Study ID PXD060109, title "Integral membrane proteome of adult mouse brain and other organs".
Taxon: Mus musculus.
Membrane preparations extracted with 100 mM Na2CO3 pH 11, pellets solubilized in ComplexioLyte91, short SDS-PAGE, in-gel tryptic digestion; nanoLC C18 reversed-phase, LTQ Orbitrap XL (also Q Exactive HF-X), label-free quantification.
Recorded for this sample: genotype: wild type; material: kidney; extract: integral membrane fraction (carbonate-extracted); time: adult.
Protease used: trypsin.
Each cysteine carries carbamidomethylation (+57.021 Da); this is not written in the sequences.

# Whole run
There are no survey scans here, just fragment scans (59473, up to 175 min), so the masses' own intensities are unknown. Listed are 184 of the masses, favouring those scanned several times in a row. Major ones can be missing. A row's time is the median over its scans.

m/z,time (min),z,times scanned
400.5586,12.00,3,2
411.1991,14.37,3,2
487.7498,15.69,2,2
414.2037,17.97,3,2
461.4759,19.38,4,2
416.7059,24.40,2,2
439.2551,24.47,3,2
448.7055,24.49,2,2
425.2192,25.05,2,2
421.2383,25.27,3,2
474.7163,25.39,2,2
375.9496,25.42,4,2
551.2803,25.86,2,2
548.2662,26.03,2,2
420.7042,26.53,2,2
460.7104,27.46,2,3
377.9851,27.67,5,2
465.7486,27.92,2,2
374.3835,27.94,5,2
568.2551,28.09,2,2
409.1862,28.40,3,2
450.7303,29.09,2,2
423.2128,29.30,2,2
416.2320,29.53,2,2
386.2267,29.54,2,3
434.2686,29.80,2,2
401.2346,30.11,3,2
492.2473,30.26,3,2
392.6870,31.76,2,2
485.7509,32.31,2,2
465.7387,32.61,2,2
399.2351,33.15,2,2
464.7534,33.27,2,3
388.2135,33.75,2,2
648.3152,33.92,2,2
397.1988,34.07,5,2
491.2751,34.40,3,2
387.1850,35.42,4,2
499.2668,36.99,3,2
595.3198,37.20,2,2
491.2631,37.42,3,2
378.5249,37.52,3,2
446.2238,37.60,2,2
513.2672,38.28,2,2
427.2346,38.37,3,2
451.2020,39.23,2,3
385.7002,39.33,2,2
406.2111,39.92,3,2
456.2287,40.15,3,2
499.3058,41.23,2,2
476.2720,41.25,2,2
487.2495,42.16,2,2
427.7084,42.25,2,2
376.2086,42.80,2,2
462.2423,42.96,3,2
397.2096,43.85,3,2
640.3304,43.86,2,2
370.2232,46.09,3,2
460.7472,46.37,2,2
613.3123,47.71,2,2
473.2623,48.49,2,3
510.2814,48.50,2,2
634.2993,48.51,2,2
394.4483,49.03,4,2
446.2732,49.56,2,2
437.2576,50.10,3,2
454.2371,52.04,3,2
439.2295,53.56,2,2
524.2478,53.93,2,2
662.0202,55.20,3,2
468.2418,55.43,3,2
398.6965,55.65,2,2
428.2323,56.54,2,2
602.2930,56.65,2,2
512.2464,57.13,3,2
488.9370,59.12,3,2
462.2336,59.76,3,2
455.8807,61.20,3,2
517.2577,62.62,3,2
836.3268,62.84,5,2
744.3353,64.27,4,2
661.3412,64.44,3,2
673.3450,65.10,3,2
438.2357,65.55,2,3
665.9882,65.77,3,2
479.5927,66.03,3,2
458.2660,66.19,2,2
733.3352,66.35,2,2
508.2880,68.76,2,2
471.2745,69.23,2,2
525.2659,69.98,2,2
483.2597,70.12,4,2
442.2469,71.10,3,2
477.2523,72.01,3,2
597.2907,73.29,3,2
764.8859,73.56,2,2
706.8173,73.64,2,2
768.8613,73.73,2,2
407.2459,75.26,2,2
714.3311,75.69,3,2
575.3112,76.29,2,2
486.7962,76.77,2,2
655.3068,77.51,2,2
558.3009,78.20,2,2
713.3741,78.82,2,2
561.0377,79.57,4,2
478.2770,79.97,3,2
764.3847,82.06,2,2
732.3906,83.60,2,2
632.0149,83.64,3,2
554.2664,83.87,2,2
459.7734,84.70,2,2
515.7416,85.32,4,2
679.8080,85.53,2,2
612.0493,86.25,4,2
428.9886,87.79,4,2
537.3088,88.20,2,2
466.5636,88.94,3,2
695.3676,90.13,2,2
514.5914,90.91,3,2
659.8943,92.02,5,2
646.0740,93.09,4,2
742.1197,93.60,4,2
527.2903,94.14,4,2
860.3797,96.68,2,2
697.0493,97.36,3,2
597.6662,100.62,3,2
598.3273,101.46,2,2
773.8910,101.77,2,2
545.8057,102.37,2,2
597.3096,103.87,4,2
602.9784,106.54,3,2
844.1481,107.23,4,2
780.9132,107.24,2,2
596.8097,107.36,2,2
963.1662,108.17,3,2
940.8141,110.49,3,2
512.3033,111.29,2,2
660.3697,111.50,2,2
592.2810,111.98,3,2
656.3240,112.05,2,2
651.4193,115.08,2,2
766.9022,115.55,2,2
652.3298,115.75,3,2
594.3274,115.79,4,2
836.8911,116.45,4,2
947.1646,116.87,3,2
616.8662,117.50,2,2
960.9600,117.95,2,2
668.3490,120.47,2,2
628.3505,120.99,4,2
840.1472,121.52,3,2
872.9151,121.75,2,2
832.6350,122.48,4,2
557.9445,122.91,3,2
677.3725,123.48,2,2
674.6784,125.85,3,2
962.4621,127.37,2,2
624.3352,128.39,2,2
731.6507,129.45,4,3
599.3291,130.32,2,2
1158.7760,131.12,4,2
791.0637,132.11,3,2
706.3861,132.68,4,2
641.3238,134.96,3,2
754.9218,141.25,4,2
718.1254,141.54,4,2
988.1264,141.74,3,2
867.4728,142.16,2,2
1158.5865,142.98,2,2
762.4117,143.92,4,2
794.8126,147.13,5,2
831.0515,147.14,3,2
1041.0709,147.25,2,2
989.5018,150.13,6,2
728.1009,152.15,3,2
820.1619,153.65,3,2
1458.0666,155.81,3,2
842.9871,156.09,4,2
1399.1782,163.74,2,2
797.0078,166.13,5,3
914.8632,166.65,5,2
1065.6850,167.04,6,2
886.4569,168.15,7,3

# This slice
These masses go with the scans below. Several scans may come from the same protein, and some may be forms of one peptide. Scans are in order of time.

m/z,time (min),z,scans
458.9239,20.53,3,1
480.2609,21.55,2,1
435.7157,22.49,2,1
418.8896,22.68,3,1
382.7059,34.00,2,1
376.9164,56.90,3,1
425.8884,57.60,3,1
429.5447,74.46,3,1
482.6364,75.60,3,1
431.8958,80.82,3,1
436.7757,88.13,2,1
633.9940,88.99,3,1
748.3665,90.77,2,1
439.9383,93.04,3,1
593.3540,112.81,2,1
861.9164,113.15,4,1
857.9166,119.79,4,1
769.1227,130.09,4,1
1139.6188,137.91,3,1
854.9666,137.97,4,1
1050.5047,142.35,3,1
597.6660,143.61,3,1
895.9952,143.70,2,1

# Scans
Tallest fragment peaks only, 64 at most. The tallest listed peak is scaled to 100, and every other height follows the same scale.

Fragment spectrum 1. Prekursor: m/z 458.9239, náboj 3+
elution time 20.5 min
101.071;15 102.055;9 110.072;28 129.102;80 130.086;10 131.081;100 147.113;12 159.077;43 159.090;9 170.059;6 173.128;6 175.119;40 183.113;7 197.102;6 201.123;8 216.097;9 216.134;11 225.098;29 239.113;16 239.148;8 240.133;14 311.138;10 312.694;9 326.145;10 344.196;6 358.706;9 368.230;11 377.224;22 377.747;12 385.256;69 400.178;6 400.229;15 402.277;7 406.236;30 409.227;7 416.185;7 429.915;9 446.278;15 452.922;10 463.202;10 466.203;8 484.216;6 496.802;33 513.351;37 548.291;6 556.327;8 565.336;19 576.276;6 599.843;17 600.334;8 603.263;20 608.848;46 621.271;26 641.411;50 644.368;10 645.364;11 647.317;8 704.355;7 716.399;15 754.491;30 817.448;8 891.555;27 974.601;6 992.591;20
Annotation:
175.119  y1
385.256  y3
513.351  y4
641.411  y5
754.491  y6
377.747  y6^2
891.555  y7
446.278  y7^2
992.591  y8
496.802  y8^2
565.336  y9^2
377.224  y9^3
608.848  y10^2
406.236  y10^3
644.368  y11^2
429.915  y11^3
159.077  b2
484.216  b5
621.271  b6
311.138  b6^2
368.230  y3-NH3
312.694  y5-NH3^2
974.601  y8-H2O
556.327  y9-H2O^2
599.843  y10-H2O^2
600.334  y10-NH3^2
466.203  b5-H2O
603.263  b6-H2O
131.081  a2
452.922  parent-H2O^3
197.102  int SH-CO
225.098  int SH
239.113  int HT
326.145  int SHT
463.202  int SHTH
101.071  Imm-Q
110.072  Imm-H
Possible identities:
1. SASHTHIQKPLR: 99%
Source protein: Unconventional myosin-VIIb (Myo7b, Q99MZ6)

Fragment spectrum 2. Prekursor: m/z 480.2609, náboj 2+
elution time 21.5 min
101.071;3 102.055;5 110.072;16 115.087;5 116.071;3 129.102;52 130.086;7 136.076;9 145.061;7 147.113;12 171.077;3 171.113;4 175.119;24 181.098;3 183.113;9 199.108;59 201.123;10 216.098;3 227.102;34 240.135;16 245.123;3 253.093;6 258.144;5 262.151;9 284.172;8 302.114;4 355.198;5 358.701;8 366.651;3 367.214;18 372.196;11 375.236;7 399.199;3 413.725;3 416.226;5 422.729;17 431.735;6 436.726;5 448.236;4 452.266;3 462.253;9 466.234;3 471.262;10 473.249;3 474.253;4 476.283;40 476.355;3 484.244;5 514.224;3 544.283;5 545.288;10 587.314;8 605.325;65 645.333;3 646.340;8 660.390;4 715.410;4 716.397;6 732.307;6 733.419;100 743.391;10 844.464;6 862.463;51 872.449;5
Annotation:
175.119  y1
262.151  y2
375.236  y3
476.283  y4
605.325  y5
733.419  y6
367.214  y6^2
862.463  y7
431.735  y7^2
227.102  b2
355.198  b3
484.244  b4
245.123  y2-NH3
587.314  y5-H2O
715.410  y6-H2O
716.397  y6-NH3
358.701  y6-NH3^2
422.729  y7-H2O^2
466.234  b4-H2O
199.108  a2
183.113  int IS-H2O
201.123  int IS
240.135  int EK-H2O
258.144  int EK
102.055  Imm-E
Possible identities:
1. PEKETISR: 99%
Source protein: Unconventional myosin-VIIb (Myo7b, Q99MZ6)

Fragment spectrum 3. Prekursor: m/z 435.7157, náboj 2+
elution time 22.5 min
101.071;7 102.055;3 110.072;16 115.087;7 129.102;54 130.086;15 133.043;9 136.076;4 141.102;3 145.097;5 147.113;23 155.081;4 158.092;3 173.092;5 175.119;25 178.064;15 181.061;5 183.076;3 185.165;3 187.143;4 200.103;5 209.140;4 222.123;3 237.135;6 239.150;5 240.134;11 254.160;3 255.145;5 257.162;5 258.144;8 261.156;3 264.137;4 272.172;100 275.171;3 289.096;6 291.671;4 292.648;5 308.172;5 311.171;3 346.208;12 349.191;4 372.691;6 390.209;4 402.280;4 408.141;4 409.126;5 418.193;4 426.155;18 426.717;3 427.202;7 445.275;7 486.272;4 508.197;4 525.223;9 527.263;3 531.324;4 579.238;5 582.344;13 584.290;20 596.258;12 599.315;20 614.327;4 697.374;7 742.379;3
Annotation:
147.113  y1
275.171  y2
346.208  y3
445.275  y4
291.671  y5^2
289.096  b2
426.155  b3
525.223  b4
596.258  b5
129.102  y1-H2O
130.086  y1-NH3
257.162  y2-H2O
258.144  y2-NH3
408.141  b3-H2O
409.126  b3-NH3
508.197  b4-NH3
579.238  b5-NH3
133.043  a1
427.202  parent-NH3^2
308.172  int HVA
101.071  Imm-Q
110.072  Imm-H
Possible identities:
1. CQHVAQK: 99%
Source protein: Unconventional myosin-VIIb (Myo7b, Q99MZ6)

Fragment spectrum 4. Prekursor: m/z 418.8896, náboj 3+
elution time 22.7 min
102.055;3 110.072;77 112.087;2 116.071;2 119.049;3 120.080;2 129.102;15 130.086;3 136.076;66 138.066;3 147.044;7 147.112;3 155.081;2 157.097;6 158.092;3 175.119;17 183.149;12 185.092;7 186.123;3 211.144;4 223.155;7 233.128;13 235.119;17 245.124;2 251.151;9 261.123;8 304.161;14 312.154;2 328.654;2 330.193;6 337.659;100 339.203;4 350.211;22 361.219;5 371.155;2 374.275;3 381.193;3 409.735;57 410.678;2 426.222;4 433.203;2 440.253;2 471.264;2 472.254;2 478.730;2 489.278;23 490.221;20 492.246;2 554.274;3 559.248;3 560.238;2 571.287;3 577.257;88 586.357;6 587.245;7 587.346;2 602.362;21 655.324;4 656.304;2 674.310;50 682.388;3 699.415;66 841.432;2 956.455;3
Annotation:
175.119  y1
426.222  y3
554.274  y4
655.324  y5
841.432  y7
956.455  y8
478.730  y8^2
571.287  y10^2
381.193  y10^3
158.092  y1-NH3
110.072  Imm-H
112.087  Imm-R-NH3
Possible identities:
1. LGKDSVTQHNR: 90%
Source protein: Unconventional myosin-VIIb (Myo7b, Q99MZ6)
Probably mixed in: HPIQVSR (2+, m/z 418.74): b2 235.119, y3 361.219, y4 489.278, y5 602.362, y6 699.415

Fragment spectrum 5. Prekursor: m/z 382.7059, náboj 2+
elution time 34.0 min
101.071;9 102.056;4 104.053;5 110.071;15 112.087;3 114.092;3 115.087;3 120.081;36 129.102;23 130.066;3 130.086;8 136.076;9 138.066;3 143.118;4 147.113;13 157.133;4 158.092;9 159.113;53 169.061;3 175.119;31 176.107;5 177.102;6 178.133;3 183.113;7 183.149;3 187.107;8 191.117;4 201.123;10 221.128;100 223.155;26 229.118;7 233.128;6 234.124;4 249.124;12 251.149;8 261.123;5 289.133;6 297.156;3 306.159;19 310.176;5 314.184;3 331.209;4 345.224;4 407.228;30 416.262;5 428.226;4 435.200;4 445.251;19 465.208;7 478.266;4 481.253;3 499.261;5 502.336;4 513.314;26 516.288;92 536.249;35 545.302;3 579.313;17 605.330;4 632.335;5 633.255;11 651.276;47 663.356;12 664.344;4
Annotation:
175.119  y1
331.209  y3
445.251  y4
516.288  y5
663.356  y6
249.124  b2
158.092  y1-NH3
314.184  y3-NH3
428.226  y4-NH3
499.261  y5-NH3
221.128  a2
112.087  Imm-R-NH3
120.081  Imm-F
Possible identities:
1. TFANGVR: 99%
Source protein: Unconventional myosin-VIIb (Myo7b, Q99MZ6)

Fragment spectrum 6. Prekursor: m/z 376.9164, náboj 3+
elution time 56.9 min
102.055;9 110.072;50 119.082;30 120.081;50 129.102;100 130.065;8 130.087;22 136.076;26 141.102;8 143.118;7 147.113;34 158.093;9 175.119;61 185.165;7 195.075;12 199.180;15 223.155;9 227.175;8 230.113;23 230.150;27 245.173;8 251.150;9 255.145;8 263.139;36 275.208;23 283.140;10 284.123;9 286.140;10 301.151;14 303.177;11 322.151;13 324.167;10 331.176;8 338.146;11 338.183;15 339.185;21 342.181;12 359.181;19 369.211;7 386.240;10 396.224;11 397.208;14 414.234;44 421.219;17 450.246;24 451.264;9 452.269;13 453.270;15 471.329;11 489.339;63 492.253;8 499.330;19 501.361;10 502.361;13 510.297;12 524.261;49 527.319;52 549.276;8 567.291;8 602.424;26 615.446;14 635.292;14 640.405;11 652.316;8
Annotation:
147.113  y1
275.208  y2
489.339  y4
245.173  y4^2
602.424  y5
301.151  b3
414.234  b4
527.319  b5
640.405  b6
129.102  y1-H2O
130.087  y1-NH3
471.329  y4-H2O
283.140  b3-H2O
284.123  b3-NH3
396.224  b4-H2O
397.208  b4-NH3
510.297  b5-NH3
386.240  a4
286.140  int GDL
Possible identities:
1. KGDLLILTKK: 99%
Source protein: Unconventional myosin-VIIb (Myo7b, Q99MZ6)

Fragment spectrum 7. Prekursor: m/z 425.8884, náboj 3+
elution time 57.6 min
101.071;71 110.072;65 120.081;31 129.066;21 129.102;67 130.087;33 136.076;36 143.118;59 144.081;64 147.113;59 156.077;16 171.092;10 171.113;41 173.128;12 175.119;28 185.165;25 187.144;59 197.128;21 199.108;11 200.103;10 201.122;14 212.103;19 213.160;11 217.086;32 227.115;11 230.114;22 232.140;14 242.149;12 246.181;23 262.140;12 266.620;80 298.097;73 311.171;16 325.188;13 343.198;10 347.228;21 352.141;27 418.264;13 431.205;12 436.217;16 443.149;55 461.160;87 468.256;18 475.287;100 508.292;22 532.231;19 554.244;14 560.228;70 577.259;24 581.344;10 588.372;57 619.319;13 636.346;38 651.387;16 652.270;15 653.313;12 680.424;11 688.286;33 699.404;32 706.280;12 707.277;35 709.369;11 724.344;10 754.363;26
Annotation:
147.113  y1
246.181  y2
347.228  y3
418.264  y4
475.287  y5
588.372  y6
298.097  b2
461.160  b3
560.228  b4
688.286  b5
129.102  y1-H2O
130.087  y1-NH3
201.122  y4-NH3^2
699.404  y7-NH3
443.149  b3-H2O
532.231  a4
212.103  int GAT-H2O
230.114  int GAT
242.149  int LGA
343.198  int LGAT
101.071  Imm-Q
110.072  Imm-H
136.076  Imm-Y
Possible identities:
1. HCYVQLGATVK: 99%
Source protein: Unconventional myosin-VIIb (Myo7b, Q99MZ6)

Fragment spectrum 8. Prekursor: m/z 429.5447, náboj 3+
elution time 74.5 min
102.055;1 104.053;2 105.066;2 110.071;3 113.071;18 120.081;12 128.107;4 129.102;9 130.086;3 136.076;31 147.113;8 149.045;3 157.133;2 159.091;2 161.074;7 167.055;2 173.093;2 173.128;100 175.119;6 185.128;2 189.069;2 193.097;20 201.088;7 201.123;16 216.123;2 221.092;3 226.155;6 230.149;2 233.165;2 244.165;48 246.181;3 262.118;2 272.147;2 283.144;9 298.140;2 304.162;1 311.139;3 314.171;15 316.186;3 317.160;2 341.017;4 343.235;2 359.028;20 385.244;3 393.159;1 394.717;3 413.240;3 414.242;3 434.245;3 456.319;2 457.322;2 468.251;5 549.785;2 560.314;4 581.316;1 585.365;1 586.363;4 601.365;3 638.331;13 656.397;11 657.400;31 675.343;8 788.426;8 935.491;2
Annotation:
175.119  y1
304.162  y2
560.314  y4
675.343  y5
788.426  y6
394.717  y6^2
935.491  y7
468.251  y7^2
549.785  y8^2
189.069  b2
414.242  y3-H2O
272.147  y4-NH3^2
161.074  a2
102.055  Imm-E
104.053  Imm-M
120.081  Imm-F
136.076  Imm-Y
Possible identities:
1. GMYFLDQKER: 99%
Source protein: Unconventional myosin-VIIb (Myo7b, Q99MZ6)
Probably mixed in: SIAELVPK (2+, m/z 428.76): y1 147.113, b2 201.123, y2 244.165, y3 343.235, y4 456.319, y5 585.365, y6 656.397

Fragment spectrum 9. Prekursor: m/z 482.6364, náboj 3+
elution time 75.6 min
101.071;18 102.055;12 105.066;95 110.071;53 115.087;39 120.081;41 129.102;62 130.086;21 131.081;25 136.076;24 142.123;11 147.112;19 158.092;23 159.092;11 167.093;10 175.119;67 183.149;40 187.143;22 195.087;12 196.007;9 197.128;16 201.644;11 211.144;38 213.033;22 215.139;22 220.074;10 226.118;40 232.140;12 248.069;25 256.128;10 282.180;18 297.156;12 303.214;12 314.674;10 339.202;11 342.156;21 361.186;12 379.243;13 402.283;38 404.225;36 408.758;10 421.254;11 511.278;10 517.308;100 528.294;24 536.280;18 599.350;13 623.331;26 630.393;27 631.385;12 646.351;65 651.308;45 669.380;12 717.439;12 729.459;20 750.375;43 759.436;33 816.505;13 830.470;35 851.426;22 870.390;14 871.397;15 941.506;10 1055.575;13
Annotation:
175.119  y1
232.140  y2
404.225  y4
517.308  y5
630.393  y6
729.459  y7
379.243  b3
717.439  b6
816.505  b7
408.758  b7^2
158.092  y1-NH3
339.202  int PIQ
101.071  Imm-Q
110.071  Imm-H
Possible identities:
1. KHIPIQVILATGR: 99%
Source protein: Unconventional myosin-VIIb (Myo7b, Q99MZ6)

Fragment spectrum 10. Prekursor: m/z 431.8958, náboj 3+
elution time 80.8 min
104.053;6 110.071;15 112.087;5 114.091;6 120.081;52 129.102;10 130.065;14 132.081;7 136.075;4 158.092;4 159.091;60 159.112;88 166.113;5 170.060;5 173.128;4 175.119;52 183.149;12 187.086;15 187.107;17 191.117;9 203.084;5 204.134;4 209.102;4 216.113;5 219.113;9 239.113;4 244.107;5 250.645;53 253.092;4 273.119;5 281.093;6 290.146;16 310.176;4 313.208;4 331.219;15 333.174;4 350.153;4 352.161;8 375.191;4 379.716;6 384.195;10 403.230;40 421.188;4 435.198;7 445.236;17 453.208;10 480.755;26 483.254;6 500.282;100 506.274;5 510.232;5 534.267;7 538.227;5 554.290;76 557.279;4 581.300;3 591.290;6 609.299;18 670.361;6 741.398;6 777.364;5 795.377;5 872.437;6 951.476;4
Annotation:
175.119  y1
331.219  y2
166.113  y2^2
379.716  y6^2
445.236  y7^2
480.755  y8^2
554.290  y9^2
187.107  b2
158.092  y1-NH3
313.208  y2-H2O
557.279  y4-NH3
670.361  y5-NH3
741.398  y6-NH3
872.437  y7-NH3
159.112  a2
191.117  int FA-CO
203.084  int AM
219.113  int FA
350.153  int FAM
421.188  int FAMA
104.053  Imm-M
112.087  Imm-R-NH3
120.081  Imm-F
Possible identities:
1. SVFAMALQDRR: 99%
Source protein: Unconventional myosin-VIIb (Myo7b, Q99MZ6)

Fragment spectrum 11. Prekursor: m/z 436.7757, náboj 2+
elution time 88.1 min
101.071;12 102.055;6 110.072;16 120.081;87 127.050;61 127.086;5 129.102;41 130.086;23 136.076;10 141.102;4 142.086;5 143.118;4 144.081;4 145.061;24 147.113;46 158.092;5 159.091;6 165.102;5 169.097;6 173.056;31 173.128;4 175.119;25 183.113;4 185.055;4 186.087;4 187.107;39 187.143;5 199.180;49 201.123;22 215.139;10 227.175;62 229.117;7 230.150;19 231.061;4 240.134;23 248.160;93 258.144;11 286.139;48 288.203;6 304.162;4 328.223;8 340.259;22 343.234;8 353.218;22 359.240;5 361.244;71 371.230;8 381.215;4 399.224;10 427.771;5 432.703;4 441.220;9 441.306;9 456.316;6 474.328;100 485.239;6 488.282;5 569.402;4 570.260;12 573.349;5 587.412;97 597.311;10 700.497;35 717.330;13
Annotation:
147.113  y1
248.160  y2
361.244  y3
474.328  y4
587.412  y5
700.497  y6
173.056  b2
286.139  b3
399.224  b4
129.102  y1-H2O
130.086  y1-NH3
230.150  y2-H2O
343.234  y3-H2O
456.316  y4-H2O
569.402  y5-H2O
381.215  b4-H2O
145.061  a2
258.144  a3
371.230  a4
427.771  parent-H2O^2
187.143  int LT-CO
199.180  int LL-CO
201.123  int DL-CO
215.139  int LT
227.175  int LL
229.117  int DL
328.223  int ILT
340.259  int LLI
441.306  int LILT
Possible identities:
1. GDLLILTK: 99%
Source protein: Unconventional myosin-VIIb (Myo7b, Q99MZ6)

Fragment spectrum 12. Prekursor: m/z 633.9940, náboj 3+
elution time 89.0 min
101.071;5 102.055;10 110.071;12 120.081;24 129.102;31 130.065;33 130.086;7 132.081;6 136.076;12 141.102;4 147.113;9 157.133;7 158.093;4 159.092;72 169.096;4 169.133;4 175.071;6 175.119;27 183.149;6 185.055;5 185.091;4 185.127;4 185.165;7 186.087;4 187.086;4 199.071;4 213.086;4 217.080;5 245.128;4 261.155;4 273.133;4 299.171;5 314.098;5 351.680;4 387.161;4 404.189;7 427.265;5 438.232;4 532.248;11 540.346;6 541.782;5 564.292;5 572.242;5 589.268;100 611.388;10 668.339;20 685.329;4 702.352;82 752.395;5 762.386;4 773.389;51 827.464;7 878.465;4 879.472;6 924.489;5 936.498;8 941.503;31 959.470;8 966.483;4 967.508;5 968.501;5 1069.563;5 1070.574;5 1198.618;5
Annotation:
175.119  y1
404.189  y3
532.248  y4
589.268  y5
702.352  y6
351.680  y6^2
773.389  y7
959.470  y8
427.265  b4
540.346  b5
611.388  b6
827.464  b8
941.503  b9
564.292  b10^2
1198.618  b11
158.093  y1-NH3
387.161  y3-NH3
572.242  y5-NH3
685.329  y6-NH3
120.081  b2-H2O^2
924.489  b9-NH3
157.133  int LA-CO
185.127  int LA
186.087  int QG
199.071  int SE-H2O
217.080  int SE
299.171  int QGL
101.071  Imm-Q
102.055  Imm-E
159.092  Imm-W
Possible identities:
1. KQGLLASENWALGQNDR: 99%
Source protein: Unconventional myosin-VIIb (Myo7b, Q99MZ6)

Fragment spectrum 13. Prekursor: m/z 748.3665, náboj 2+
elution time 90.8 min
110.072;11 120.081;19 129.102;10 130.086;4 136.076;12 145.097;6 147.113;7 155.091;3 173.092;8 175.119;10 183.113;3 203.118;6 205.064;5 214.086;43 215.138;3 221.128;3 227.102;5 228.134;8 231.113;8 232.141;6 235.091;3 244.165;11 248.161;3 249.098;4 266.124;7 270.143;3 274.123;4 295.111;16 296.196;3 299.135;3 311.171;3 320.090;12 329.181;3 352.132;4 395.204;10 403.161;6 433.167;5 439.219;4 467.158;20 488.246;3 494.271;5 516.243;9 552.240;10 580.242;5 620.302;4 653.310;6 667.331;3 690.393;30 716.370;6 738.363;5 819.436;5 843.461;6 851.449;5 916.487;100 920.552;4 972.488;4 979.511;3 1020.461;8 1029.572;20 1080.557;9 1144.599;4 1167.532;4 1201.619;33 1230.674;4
Annotation:
175.119  y1
232.141  y2
395.204  y3
494.271  y4
690.393  y6
819.436  y7
916.487  y8
1029.572  y9
1144.599  y10
1201.619  y11
295.111  b2
352.132  b3
467.158  b4
580.242  b5
231.113  b2-CH4SO
403.161  b4-CH4SO
516.243  b5-CH4SO
716.370  parent-CH4SO^2
205.064  int M(ox)G
227.102  int PE
296.196  int PVV
320.090  int M(ox)GD
120.081  Imm-F
136.076  Imm-Y
Possible identities:
1. FM(ox)GDLPEPVVYGR: 99%
Source protein: Unconventional myosin-VIIb (Myo7b, Q99MZ6)

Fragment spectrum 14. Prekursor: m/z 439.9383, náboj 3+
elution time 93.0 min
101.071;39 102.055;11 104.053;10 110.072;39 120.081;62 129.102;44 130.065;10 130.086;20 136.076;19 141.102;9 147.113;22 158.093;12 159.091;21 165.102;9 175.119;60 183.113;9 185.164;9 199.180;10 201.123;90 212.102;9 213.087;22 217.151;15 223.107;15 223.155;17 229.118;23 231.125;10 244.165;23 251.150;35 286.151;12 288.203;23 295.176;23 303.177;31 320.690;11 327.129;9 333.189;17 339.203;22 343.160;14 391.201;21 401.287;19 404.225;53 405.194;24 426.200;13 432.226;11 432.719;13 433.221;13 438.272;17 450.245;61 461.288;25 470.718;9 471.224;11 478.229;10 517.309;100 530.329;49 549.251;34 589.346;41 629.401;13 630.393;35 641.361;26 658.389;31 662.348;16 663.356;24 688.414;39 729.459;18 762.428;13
Compared with scan 9, the neutral mass is about 128.09 Da lighter. The peaks in common include scan 9's y1, y4, y5, y6 and y7. Moved by the same mass: that scan's b3 to 251.150 (b2 here), b6 to 589.346 (b5 here), b7 to 688.414 (b6 here).
Annotation:
175.119  y1
333.189  y3
404.225  y4
517.309  y5
630.393  y6
729.459  y7
251.150  b2
461.288  b4
589.346  b5
295.176  b5^2
688.414  b6
158.093  y1-NH3
223.155  a2
339.203  int PIQ
438.272  int PIQV
101.071  Imm-Q
110.072  Imm-H
Possible identities:
1. HIPIQVILATGR: 99%
Source protein: Unconventional myosin-VIIb (Myo7b, Q99MZ6)

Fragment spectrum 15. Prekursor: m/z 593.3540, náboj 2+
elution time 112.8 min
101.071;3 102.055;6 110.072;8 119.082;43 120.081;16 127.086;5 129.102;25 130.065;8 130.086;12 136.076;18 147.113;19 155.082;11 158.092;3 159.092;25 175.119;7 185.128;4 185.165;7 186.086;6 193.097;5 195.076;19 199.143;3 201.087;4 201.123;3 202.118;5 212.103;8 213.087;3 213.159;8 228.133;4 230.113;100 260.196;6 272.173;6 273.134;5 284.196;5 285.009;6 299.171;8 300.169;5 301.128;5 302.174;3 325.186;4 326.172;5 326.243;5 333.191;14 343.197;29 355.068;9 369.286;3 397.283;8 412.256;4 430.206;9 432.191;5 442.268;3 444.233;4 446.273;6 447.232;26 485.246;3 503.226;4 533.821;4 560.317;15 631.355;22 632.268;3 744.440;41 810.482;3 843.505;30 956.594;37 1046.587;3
Annotation:
147.113  y1
333.191  y2
447.232  y3
560.317  y4
631.355  y5
744.440  y6
843.505  y7
956.594  y8
230.113  b2
343.197  b3
442.268  b4
129.102  y1-H2O
130.086  y1-NH3
430.206  y3-NH3
212.103  b2-H2O
213.087  b2-NH3
325.186  b3-H2O
326.172  b3-NH3
202.118  a2
185.128  int LA
185.165  int LV-CO
213.159  int LV
228.133  int IN
273.134  int NW-CO
284.196  int VLA
299.171  int AIN
301.128  int NW
326.243  int LVL
397.283  int LVLA
412.256  int LAIN
101.071  Imm-Q
159.092  Imm-W
Possible identities:
1. TQLVLAINWK: 99%
Source protein: Unconventional myosin-VIIb (Myo7b, Q99MZ6)

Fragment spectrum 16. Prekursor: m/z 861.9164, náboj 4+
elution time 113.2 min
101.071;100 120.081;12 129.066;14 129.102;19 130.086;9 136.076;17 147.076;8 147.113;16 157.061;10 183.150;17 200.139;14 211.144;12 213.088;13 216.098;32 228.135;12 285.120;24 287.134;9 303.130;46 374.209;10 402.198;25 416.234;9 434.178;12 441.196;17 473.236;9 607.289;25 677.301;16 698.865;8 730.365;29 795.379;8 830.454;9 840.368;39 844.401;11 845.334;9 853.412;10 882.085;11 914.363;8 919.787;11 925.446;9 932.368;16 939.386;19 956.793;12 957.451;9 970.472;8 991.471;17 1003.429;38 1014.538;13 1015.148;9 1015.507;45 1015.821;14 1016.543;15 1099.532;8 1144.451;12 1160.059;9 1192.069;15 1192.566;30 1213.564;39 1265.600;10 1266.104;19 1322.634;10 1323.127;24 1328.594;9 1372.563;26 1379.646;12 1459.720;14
Annotation:
147.113  y1
1192.566  y10
1459.720  y13
730.365  y13^2
1192.069  y21^2
1265.600  y22^2
1322.634  y23^2
882.085  y23^3
919.787  y24^3
991.471  y26^3
1015.148  y27^3
303.130  b3
402.198  b4
473.236  b5
129.102  y1-H2O
130.086  y1-NH3
157.061  b2-H2O
285.120  b3-H2O
853.412  b16-H2O^2
147.076  a2
287.134  int ASQ
101.071  Imm-Q
120.081  Imm-F
1266.104  y22^2 M+1
1323.127  y23^2 M+1
Possible identities:
1. SSQVASQLNFGEEAFKFDGPISDRPM(ox)SNLEK: 90%
Source protein: Unconventional myosin-VIIb (Myo7b, Q99MZ6)

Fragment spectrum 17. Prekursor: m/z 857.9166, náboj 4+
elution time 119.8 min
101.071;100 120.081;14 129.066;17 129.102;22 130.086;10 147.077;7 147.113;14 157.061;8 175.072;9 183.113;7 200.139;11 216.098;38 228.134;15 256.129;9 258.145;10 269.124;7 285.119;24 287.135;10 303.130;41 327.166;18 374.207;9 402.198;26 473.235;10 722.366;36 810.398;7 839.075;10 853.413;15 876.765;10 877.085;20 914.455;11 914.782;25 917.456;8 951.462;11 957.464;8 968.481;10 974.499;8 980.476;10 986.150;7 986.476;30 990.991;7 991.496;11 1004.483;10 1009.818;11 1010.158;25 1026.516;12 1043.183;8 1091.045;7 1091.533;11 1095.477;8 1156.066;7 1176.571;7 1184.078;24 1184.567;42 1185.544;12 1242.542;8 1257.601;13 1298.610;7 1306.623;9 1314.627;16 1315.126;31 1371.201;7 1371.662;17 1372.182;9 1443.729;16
Against scan 16, the neutral mass is about 16.00 Da lighter. The peaks in common include that scan's b3, b4, b5 and y1. Moved by the same mass, divided by the ion's charge: scan 16's y10 to 1176.571, y13 to 1443.729, y13^2 to 722.366, y21^2 to 1184.078, y22^2 to 1257.601.
Annotation:
147.113  y1
974.499  y8
1176.571  y10
1443.729  y13
722.366  y13^2
853.413  y15^2
917.456  y16^2
990.991  y17^2
1026.516  y18^2
1091.045  y19^2
1184.078  y21^2
1257.601  y22^2
1314.627  y23^2
876.765  y23^3
914.455  y24^3
986.150  y26^3
1009.818  y27^3
175.072  b2
303.130  b3
402.198  b4
473.235  b5
129.102  y1-H2O
130.086  y1-NH3
258.145  y2-H2O
157.061  b2-H2O
285.119  b3-H2O
147.077  a2
269.124  int ASQ-H2O
287.135  int ASQ
101.071  Imm-Q
120.081  Imm-F
914.782  y24^3 M+1
991.496  y17^2 M+1
1010.158  y27^3 M+1
1315.126  y23^2 M+1
Possible identities:
1. SSQVASQLNFGEEAFKFDGPISDRPMSNLEK: 99%
Source protein: Unconventional myosin-VIIb (Myo7b, Q99MZ6)

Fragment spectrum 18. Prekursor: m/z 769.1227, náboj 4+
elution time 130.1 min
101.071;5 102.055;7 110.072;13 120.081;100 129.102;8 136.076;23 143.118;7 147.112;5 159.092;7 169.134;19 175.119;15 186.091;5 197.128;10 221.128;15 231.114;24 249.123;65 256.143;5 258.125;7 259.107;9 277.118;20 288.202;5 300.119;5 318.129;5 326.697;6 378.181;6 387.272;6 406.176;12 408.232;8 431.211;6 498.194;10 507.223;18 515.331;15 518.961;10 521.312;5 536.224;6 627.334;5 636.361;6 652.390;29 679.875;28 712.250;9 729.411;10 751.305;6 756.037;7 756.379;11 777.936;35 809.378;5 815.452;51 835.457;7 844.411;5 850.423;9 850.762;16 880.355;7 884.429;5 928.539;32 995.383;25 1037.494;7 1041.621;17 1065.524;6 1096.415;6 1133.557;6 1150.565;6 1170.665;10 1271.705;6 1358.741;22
Annotation:
175.119  y1
288.202  y2
387.272  y3
515.331  y4
652.390  y5
326.697  y5^2
815.452  y6
408.232  y6^2
928.539  y7
1041.621  y8
521.312  y8^2
1170.665  y9
1271.705  y10
636.361  y10^2
1358.741  y11
679.875  y11^2
729.411  y12^2
777.936  y13^2
518.961  y13^3
835.457  y14^2
1133.557  y19^2
756.037  y19^3
850.423  y21^3
277.118  b2
259.107  b2-H2O
406.176  b3-H2O
507.223  b4-H2O
751.305  b12-H2O^2
102.055  a1
249.123  a2
169.134  int PV-CO
197.128  int PV
300.119  int STE-H2O
318.129  int STE
431.211  int STEL
536.224  int PWHD
627.334  int PVSTEL
101.071  Imm-Q
110.072  Imm-H
120.081  Imm-F
136.076  Imm-Y
159.092  Imm-W
850.762  y21^3 M+1
Possible identities:
1. EFFTPWHDSQEDPVSTELIYHQVLR: 99%
Source protein: Unconventional myosin-VIIb (Myo7b, Q99MZ6)

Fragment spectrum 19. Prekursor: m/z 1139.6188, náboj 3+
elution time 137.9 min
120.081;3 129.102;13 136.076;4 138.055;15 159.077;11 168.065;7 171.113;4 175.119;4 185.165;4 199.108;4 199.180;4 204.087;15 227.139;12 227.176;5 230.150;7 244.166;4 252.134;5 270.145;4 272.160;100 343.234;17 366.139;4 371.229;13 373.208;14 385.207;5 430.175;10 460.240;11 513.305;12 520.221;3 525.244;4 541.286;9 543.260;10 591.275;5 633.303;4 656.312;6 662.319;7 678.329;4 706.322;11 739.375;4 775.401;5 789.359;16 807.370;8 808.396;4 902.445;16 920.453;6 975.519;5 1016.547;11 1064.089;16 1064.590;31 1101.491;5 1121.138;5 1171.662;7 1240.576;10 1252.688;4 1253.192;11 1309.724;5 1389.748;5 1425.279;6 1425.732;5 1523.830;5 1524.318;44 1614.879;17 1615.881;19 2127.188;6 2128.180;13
Annotation:
373.208  y3
460.240  y4
591.275  y5
662.319  y6
775.401  y7
975.519  y9
1614.879  y15
2127.188  y20
1064.089  y20^2
1252.688  y23^2
159.077  b2
272.160  b3
371.229  b4
129.102  y1-H2O
244.166  a3
343.234  a4
252.134  int PTA-H2O
270.145  int PTA
385.207  int PSVT
430.175  int PTAC
513.305  int PSVTK
543.260  int PTACL
706.322  int PTACLY
136.076  Imm-Y
1064.590  y20^2 M+1
1615.881  y15 M+1
2128.180  y20 M+1
Possible identities:
1. TGLVPTACLYTIPSVTKPSTQLLSLLAMSPEK: 90%
Source protein: Unconventional myosin-VIIb (Myo7b, Q99MZ6)

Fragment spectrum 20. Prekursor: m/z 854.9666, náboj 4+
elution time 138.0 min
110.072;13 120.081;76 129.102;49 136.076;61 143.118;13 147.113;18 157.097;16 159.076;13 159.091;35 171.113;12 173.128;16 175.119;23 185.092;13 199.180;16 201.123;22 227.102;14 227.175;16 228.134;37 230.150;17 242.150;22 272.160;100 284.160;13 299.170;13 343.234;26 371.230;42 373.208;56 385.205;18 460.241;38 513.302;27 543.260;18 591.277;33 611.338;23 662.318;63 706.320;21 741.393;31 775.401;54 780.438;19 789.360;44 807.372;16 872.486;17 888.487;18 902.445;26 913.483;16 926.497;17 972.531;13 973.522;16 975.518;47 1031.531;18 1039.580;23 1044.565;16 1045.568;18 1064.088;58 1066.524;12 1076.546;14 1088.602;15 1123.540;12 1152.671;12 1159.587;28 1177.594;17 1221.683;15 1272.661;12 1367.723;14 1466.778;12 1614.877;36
The same neutral mass as scan 19, in a different charge state and at about the same time. Shared peaks include scan 19's y3, y4, y5, y6, y7, y9, y15 and y20^2.
Annotation:
147.113  y1
373.208  y3
460.241  y4
591.277  y5
662.318  y6
775.401  y7
888.487  y8
975.518  y9
1088.602  y10
1614.877  y15
1064.088  y20^2
926.497  y25^3
159.076  b2
272.160  b3
371.230  b4
913.483  b9
1076.546  b10
1177.594  b11
1044.565  b20^2
129.102  y1-H2O
1466.778  y27-NH3^2
1159.587  b11-H2O
1272.661  b12-H2O
343.234  a4
143.118  int GL-CO
157.097  int PS-CO
171.113  int GL
173.128  int VT-CO
185.092  int PS
199.180  int LL-CO
201.123  int VT
227.102  int PE
227.175  int LL
230.150  int TK
242.150  int QL
284.160  int PSV
513.302  int PSVTK
543.260  int PTACL
706.320  int PTACLY
136.076  Imm-Y
Possible identities:
1. TGLVPTACLYTIPSVTKPSTQLLSLLAMSPEK: 99%
Source protein: Unconventional myosin-VIIb (Myo7b, Q99MZ6)

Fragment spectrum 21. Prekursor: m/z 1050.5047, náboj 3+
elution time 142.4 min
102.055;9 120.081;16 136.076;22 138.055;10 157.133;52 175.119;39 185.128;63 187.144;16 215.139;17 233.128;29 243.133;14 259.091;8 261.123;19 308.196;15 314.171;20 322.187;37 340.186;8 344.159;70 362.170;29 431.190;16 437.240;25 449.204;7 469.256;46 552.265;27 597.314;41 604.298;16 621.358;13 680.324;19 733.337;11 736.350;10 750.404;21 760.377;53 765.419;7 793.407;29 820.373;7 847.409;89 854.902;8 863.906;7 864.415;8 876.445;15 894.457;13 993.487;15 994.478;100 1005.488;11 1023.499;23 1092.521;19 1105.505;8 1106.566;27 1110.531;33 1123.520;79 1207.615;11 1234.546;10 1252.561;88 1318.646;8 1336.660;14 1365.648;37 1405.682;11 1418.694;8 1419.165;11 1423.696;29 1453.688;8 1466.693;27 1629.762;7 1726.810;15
Annotation:
175.119  y1
322.187  y2
469.256  y3
597.314  y4
760.377  y5
847.409  y6
994.478  y7
1123.520  y8
1252.561  y9
1365.648  y10
1466.693  y11
1629.762  y12
1726.810  y13
863.906  y13^2
185.128  b2
314.171  b3
621.358  b6
750.404  b7
993.487  b9
1106.566  b10
1207.615  b11
1336.660  b12
1423.696  b13
1105.505  y8-H2O
1234.546  y9-H2O
854.902  y13-H2O^2
1318.646  b12-H2O
1405.682  b13-H2O
157.133  a2
187.144  int LT-CO
215.139  int LT
233.128  int PY-CO
243.133  int LE
259.091  int EE
261.123  int PY
308.196  int PPL
340.186  int LEP
344.159  int PYT-H2O
362.170  int PYT
437.240  int LEPP
449.204  int SPYT
552.265  int PPLED
604.298  int PYTLE
680.324  int PPLEDQ
733.337  int PYTLEE
102.055  Imm-E
120.081  Imm-F
136.076  Imm-Y
864.415  y13^2 M+1
Possible identities:
1. ALEPPLEDQLTESPYTLEEFSYQFFR: 99%
Source protein: Unconventional myosin-VIIb (Myo7b, Q99MZ6)

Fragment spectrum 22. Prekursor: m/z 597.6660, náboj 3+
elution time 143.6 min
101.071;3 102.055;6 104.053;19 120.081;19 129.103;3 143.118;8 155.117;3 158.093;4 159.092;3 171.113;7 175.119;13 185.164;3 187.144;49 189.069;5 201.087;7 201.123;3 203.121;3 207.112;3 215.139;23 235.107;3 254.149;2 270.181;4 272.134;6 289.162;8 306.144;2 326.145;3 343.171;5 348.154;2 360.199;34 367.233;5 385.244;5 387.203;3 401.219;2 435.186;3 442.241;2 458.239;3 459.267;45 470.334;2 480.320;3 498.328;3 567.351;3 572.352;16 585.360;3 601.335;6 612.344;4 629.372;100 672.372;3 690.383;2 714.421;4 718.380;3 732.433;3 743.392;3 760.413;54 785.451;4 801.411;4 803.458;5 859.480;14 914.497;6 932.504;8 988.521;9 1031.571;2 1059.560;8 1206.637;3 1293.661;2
Annotation:
175.119  y1
289.162  y2
360.199  y3
459.267  y4
572.352  y5
629.372  y6
760.413  y7
859.480  y8
988.521  y9
1059.560  y10
1206.637  y11
1293.661  y12
215.139  b2
385.244  b4
498.328  b5
585.360  b6
732.433  b7
803.458  b8
932.504  b9
1031.571  b10
158.093  y1-NH3
272.134  y2-NH3
343.171  y3-NH3
442.241  y4-NH3
612.344  y6-NH3
743.392  y7-NH3
367.233  b4-H2O
480.320  b5-H2O
567.351  b6-H2O
714.421  b7-H2O
785.451  b8-H2O
914.497  b9-H2O
187.144  a2
470.334  a5
143.118  int LG-CO
171.113  int LG
189.069  int MG
201.087  int AE
201.123  int LS
207.112  int SF-CO
235.107  int SF
270.181  int GLV
306.144  int SFA
348.154  int FAE
401.219  int VMGL
435.186  int SFAE
102.055  Imm-E
104.053  Imm-M
120.081  Imm-F
Possible identities:
1. TLLGLSFAEVMGLVANR: 99%
Source protein: Unconventional myosin-VIIb (Myo7b, Q99MZ6)

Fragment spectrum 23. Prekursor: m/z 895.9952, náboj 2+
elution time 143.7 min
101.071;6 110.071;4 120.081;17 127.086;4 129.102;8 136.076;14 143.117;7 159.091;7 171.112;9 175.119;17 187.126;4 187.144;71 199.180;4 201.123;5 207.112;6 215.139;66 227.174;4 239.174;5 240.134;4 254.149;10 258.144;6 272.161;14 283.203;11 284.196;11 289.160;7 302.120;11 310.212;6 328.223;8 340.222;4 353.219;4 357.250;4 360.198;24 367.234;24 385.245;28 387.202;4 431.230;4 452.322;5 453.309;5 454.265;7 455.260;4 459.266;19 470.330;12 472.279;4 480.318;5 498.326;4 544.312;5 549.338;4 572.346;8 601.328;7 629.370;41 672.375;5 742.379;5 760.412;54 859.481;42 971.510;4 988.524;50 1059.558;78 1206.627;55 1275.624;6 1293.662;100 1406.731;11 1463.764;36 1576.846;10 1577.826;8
The same neutral mass as scan 22, at another charge and at about the same time. Recurring here: that scan's y5, y6, y7, y8, y9, y10, y11 and y12.
Annotation:
175.119  y1
289.160  y2
360.198  y3
459.266  y4
572.346  y5
629.370  y6
760.412  y7
859.481  y8
988.524  y9
1059.558  y10
1206.627  y11
1293.662  y12
1406.731  y13
1463.764  y14
1576.846  y15
215.139  b2
328.223  b3
385.245  b4
498.326  b5
310.212  b3-H2O
367.234  b4-H2O
480.318  b5-H2O
187.144  a2
357.250  a4
470.330  a5
143.117  int LG-CO
171.112  int LG
199.180  int LL-CO
201.123  int LS
227.174  int LL
240.134  int GLS-H2O
258.144  int GLS
284.196  int LLG
120.081  Imm-F
Possible identities:
1. TLLGLSFAEVMGLVANR: 99%
Source protein: Unconventional myosin-VIIb (Myo7b, Q99MZ6)

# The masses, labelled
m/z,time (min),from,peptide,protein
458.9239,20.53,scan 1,SASHTHIQKPLR,Myo7b
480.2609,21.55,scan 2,PEKETISR,Myo7b
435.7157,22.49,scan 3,CQHVAQK,Myo7b
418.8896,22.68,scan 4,LGKDSVTQHNR,Myo7b
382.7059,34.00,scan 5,TFANGVR,Myo7b
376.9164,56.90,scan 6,KGDLLILTKK,Myo7b
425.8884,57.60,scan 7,HCYVQLGATVK,Myo7b
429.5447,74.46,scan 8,GMYFLDQKER,Myo7b
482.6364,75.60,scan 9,KHIPIQVILATGR,Myo7b
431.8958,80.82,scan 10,SVFAMALQDRR,Myo7b
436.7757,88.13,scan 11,GDLLILTK,Myo7b
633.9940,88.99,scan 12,KQGLLASENWALGQNDR,Myo7b
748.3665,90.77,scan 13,FM(ox)GDLPEPVVYGR,Myo7b
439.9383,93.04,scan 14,HIPIQVILATGR,Myo7b
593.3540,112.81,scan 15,TQLVLAINWK,Myo7b
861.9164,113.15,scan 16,SSQVASQLNFGEEAFKFDGPISDRPM(ox)SNLEK,Myo7b
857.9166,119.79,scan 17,SSQVASQLNFGEEAFKFDGPISDRPMSNLEK,Myo7b
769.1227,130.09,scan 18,EFFTPWHDSQEDPVSTELIYHQVLR,Myo7b
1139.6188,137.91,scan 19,TGLVPTACLYTIPSVTKPSTQLLSLLAMSPEK,Myo7b
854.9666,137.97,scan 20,TGLVPTACLYTIPSVTKPSTQLLSLLAMSPEK,Myo7b
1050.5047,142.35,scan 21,ALEPPLEDQLTESPYTLEEFSYQFFR,Myo7b
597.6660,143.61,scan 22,TLLGLSFAEVMGLVANR,Myo7b
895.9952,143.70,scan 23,TLLGLSFAEVMGLVANR,Myo7b

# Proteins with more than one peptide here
- Scans 1, 2, 3, 4, 5, 6, 7, 8, 9, 10, 11, 12, 13, 14, 15, 16, 17, 18, 19, 20, 21, 22 and 23: 20 peptides of Unconventional myosin-VIIb (Myo7b, Q99MZ6). These scans cover residues 984-995, 1020-1032, 1048-1089, 1170-1176, 1192-1204, 1220-1226, 1285-1309, 1331-1341, 1422-1458, 1500-1510, 1522-1547, 1551-1582, 1592-1617 and 1619-1626 of its 2113 residues.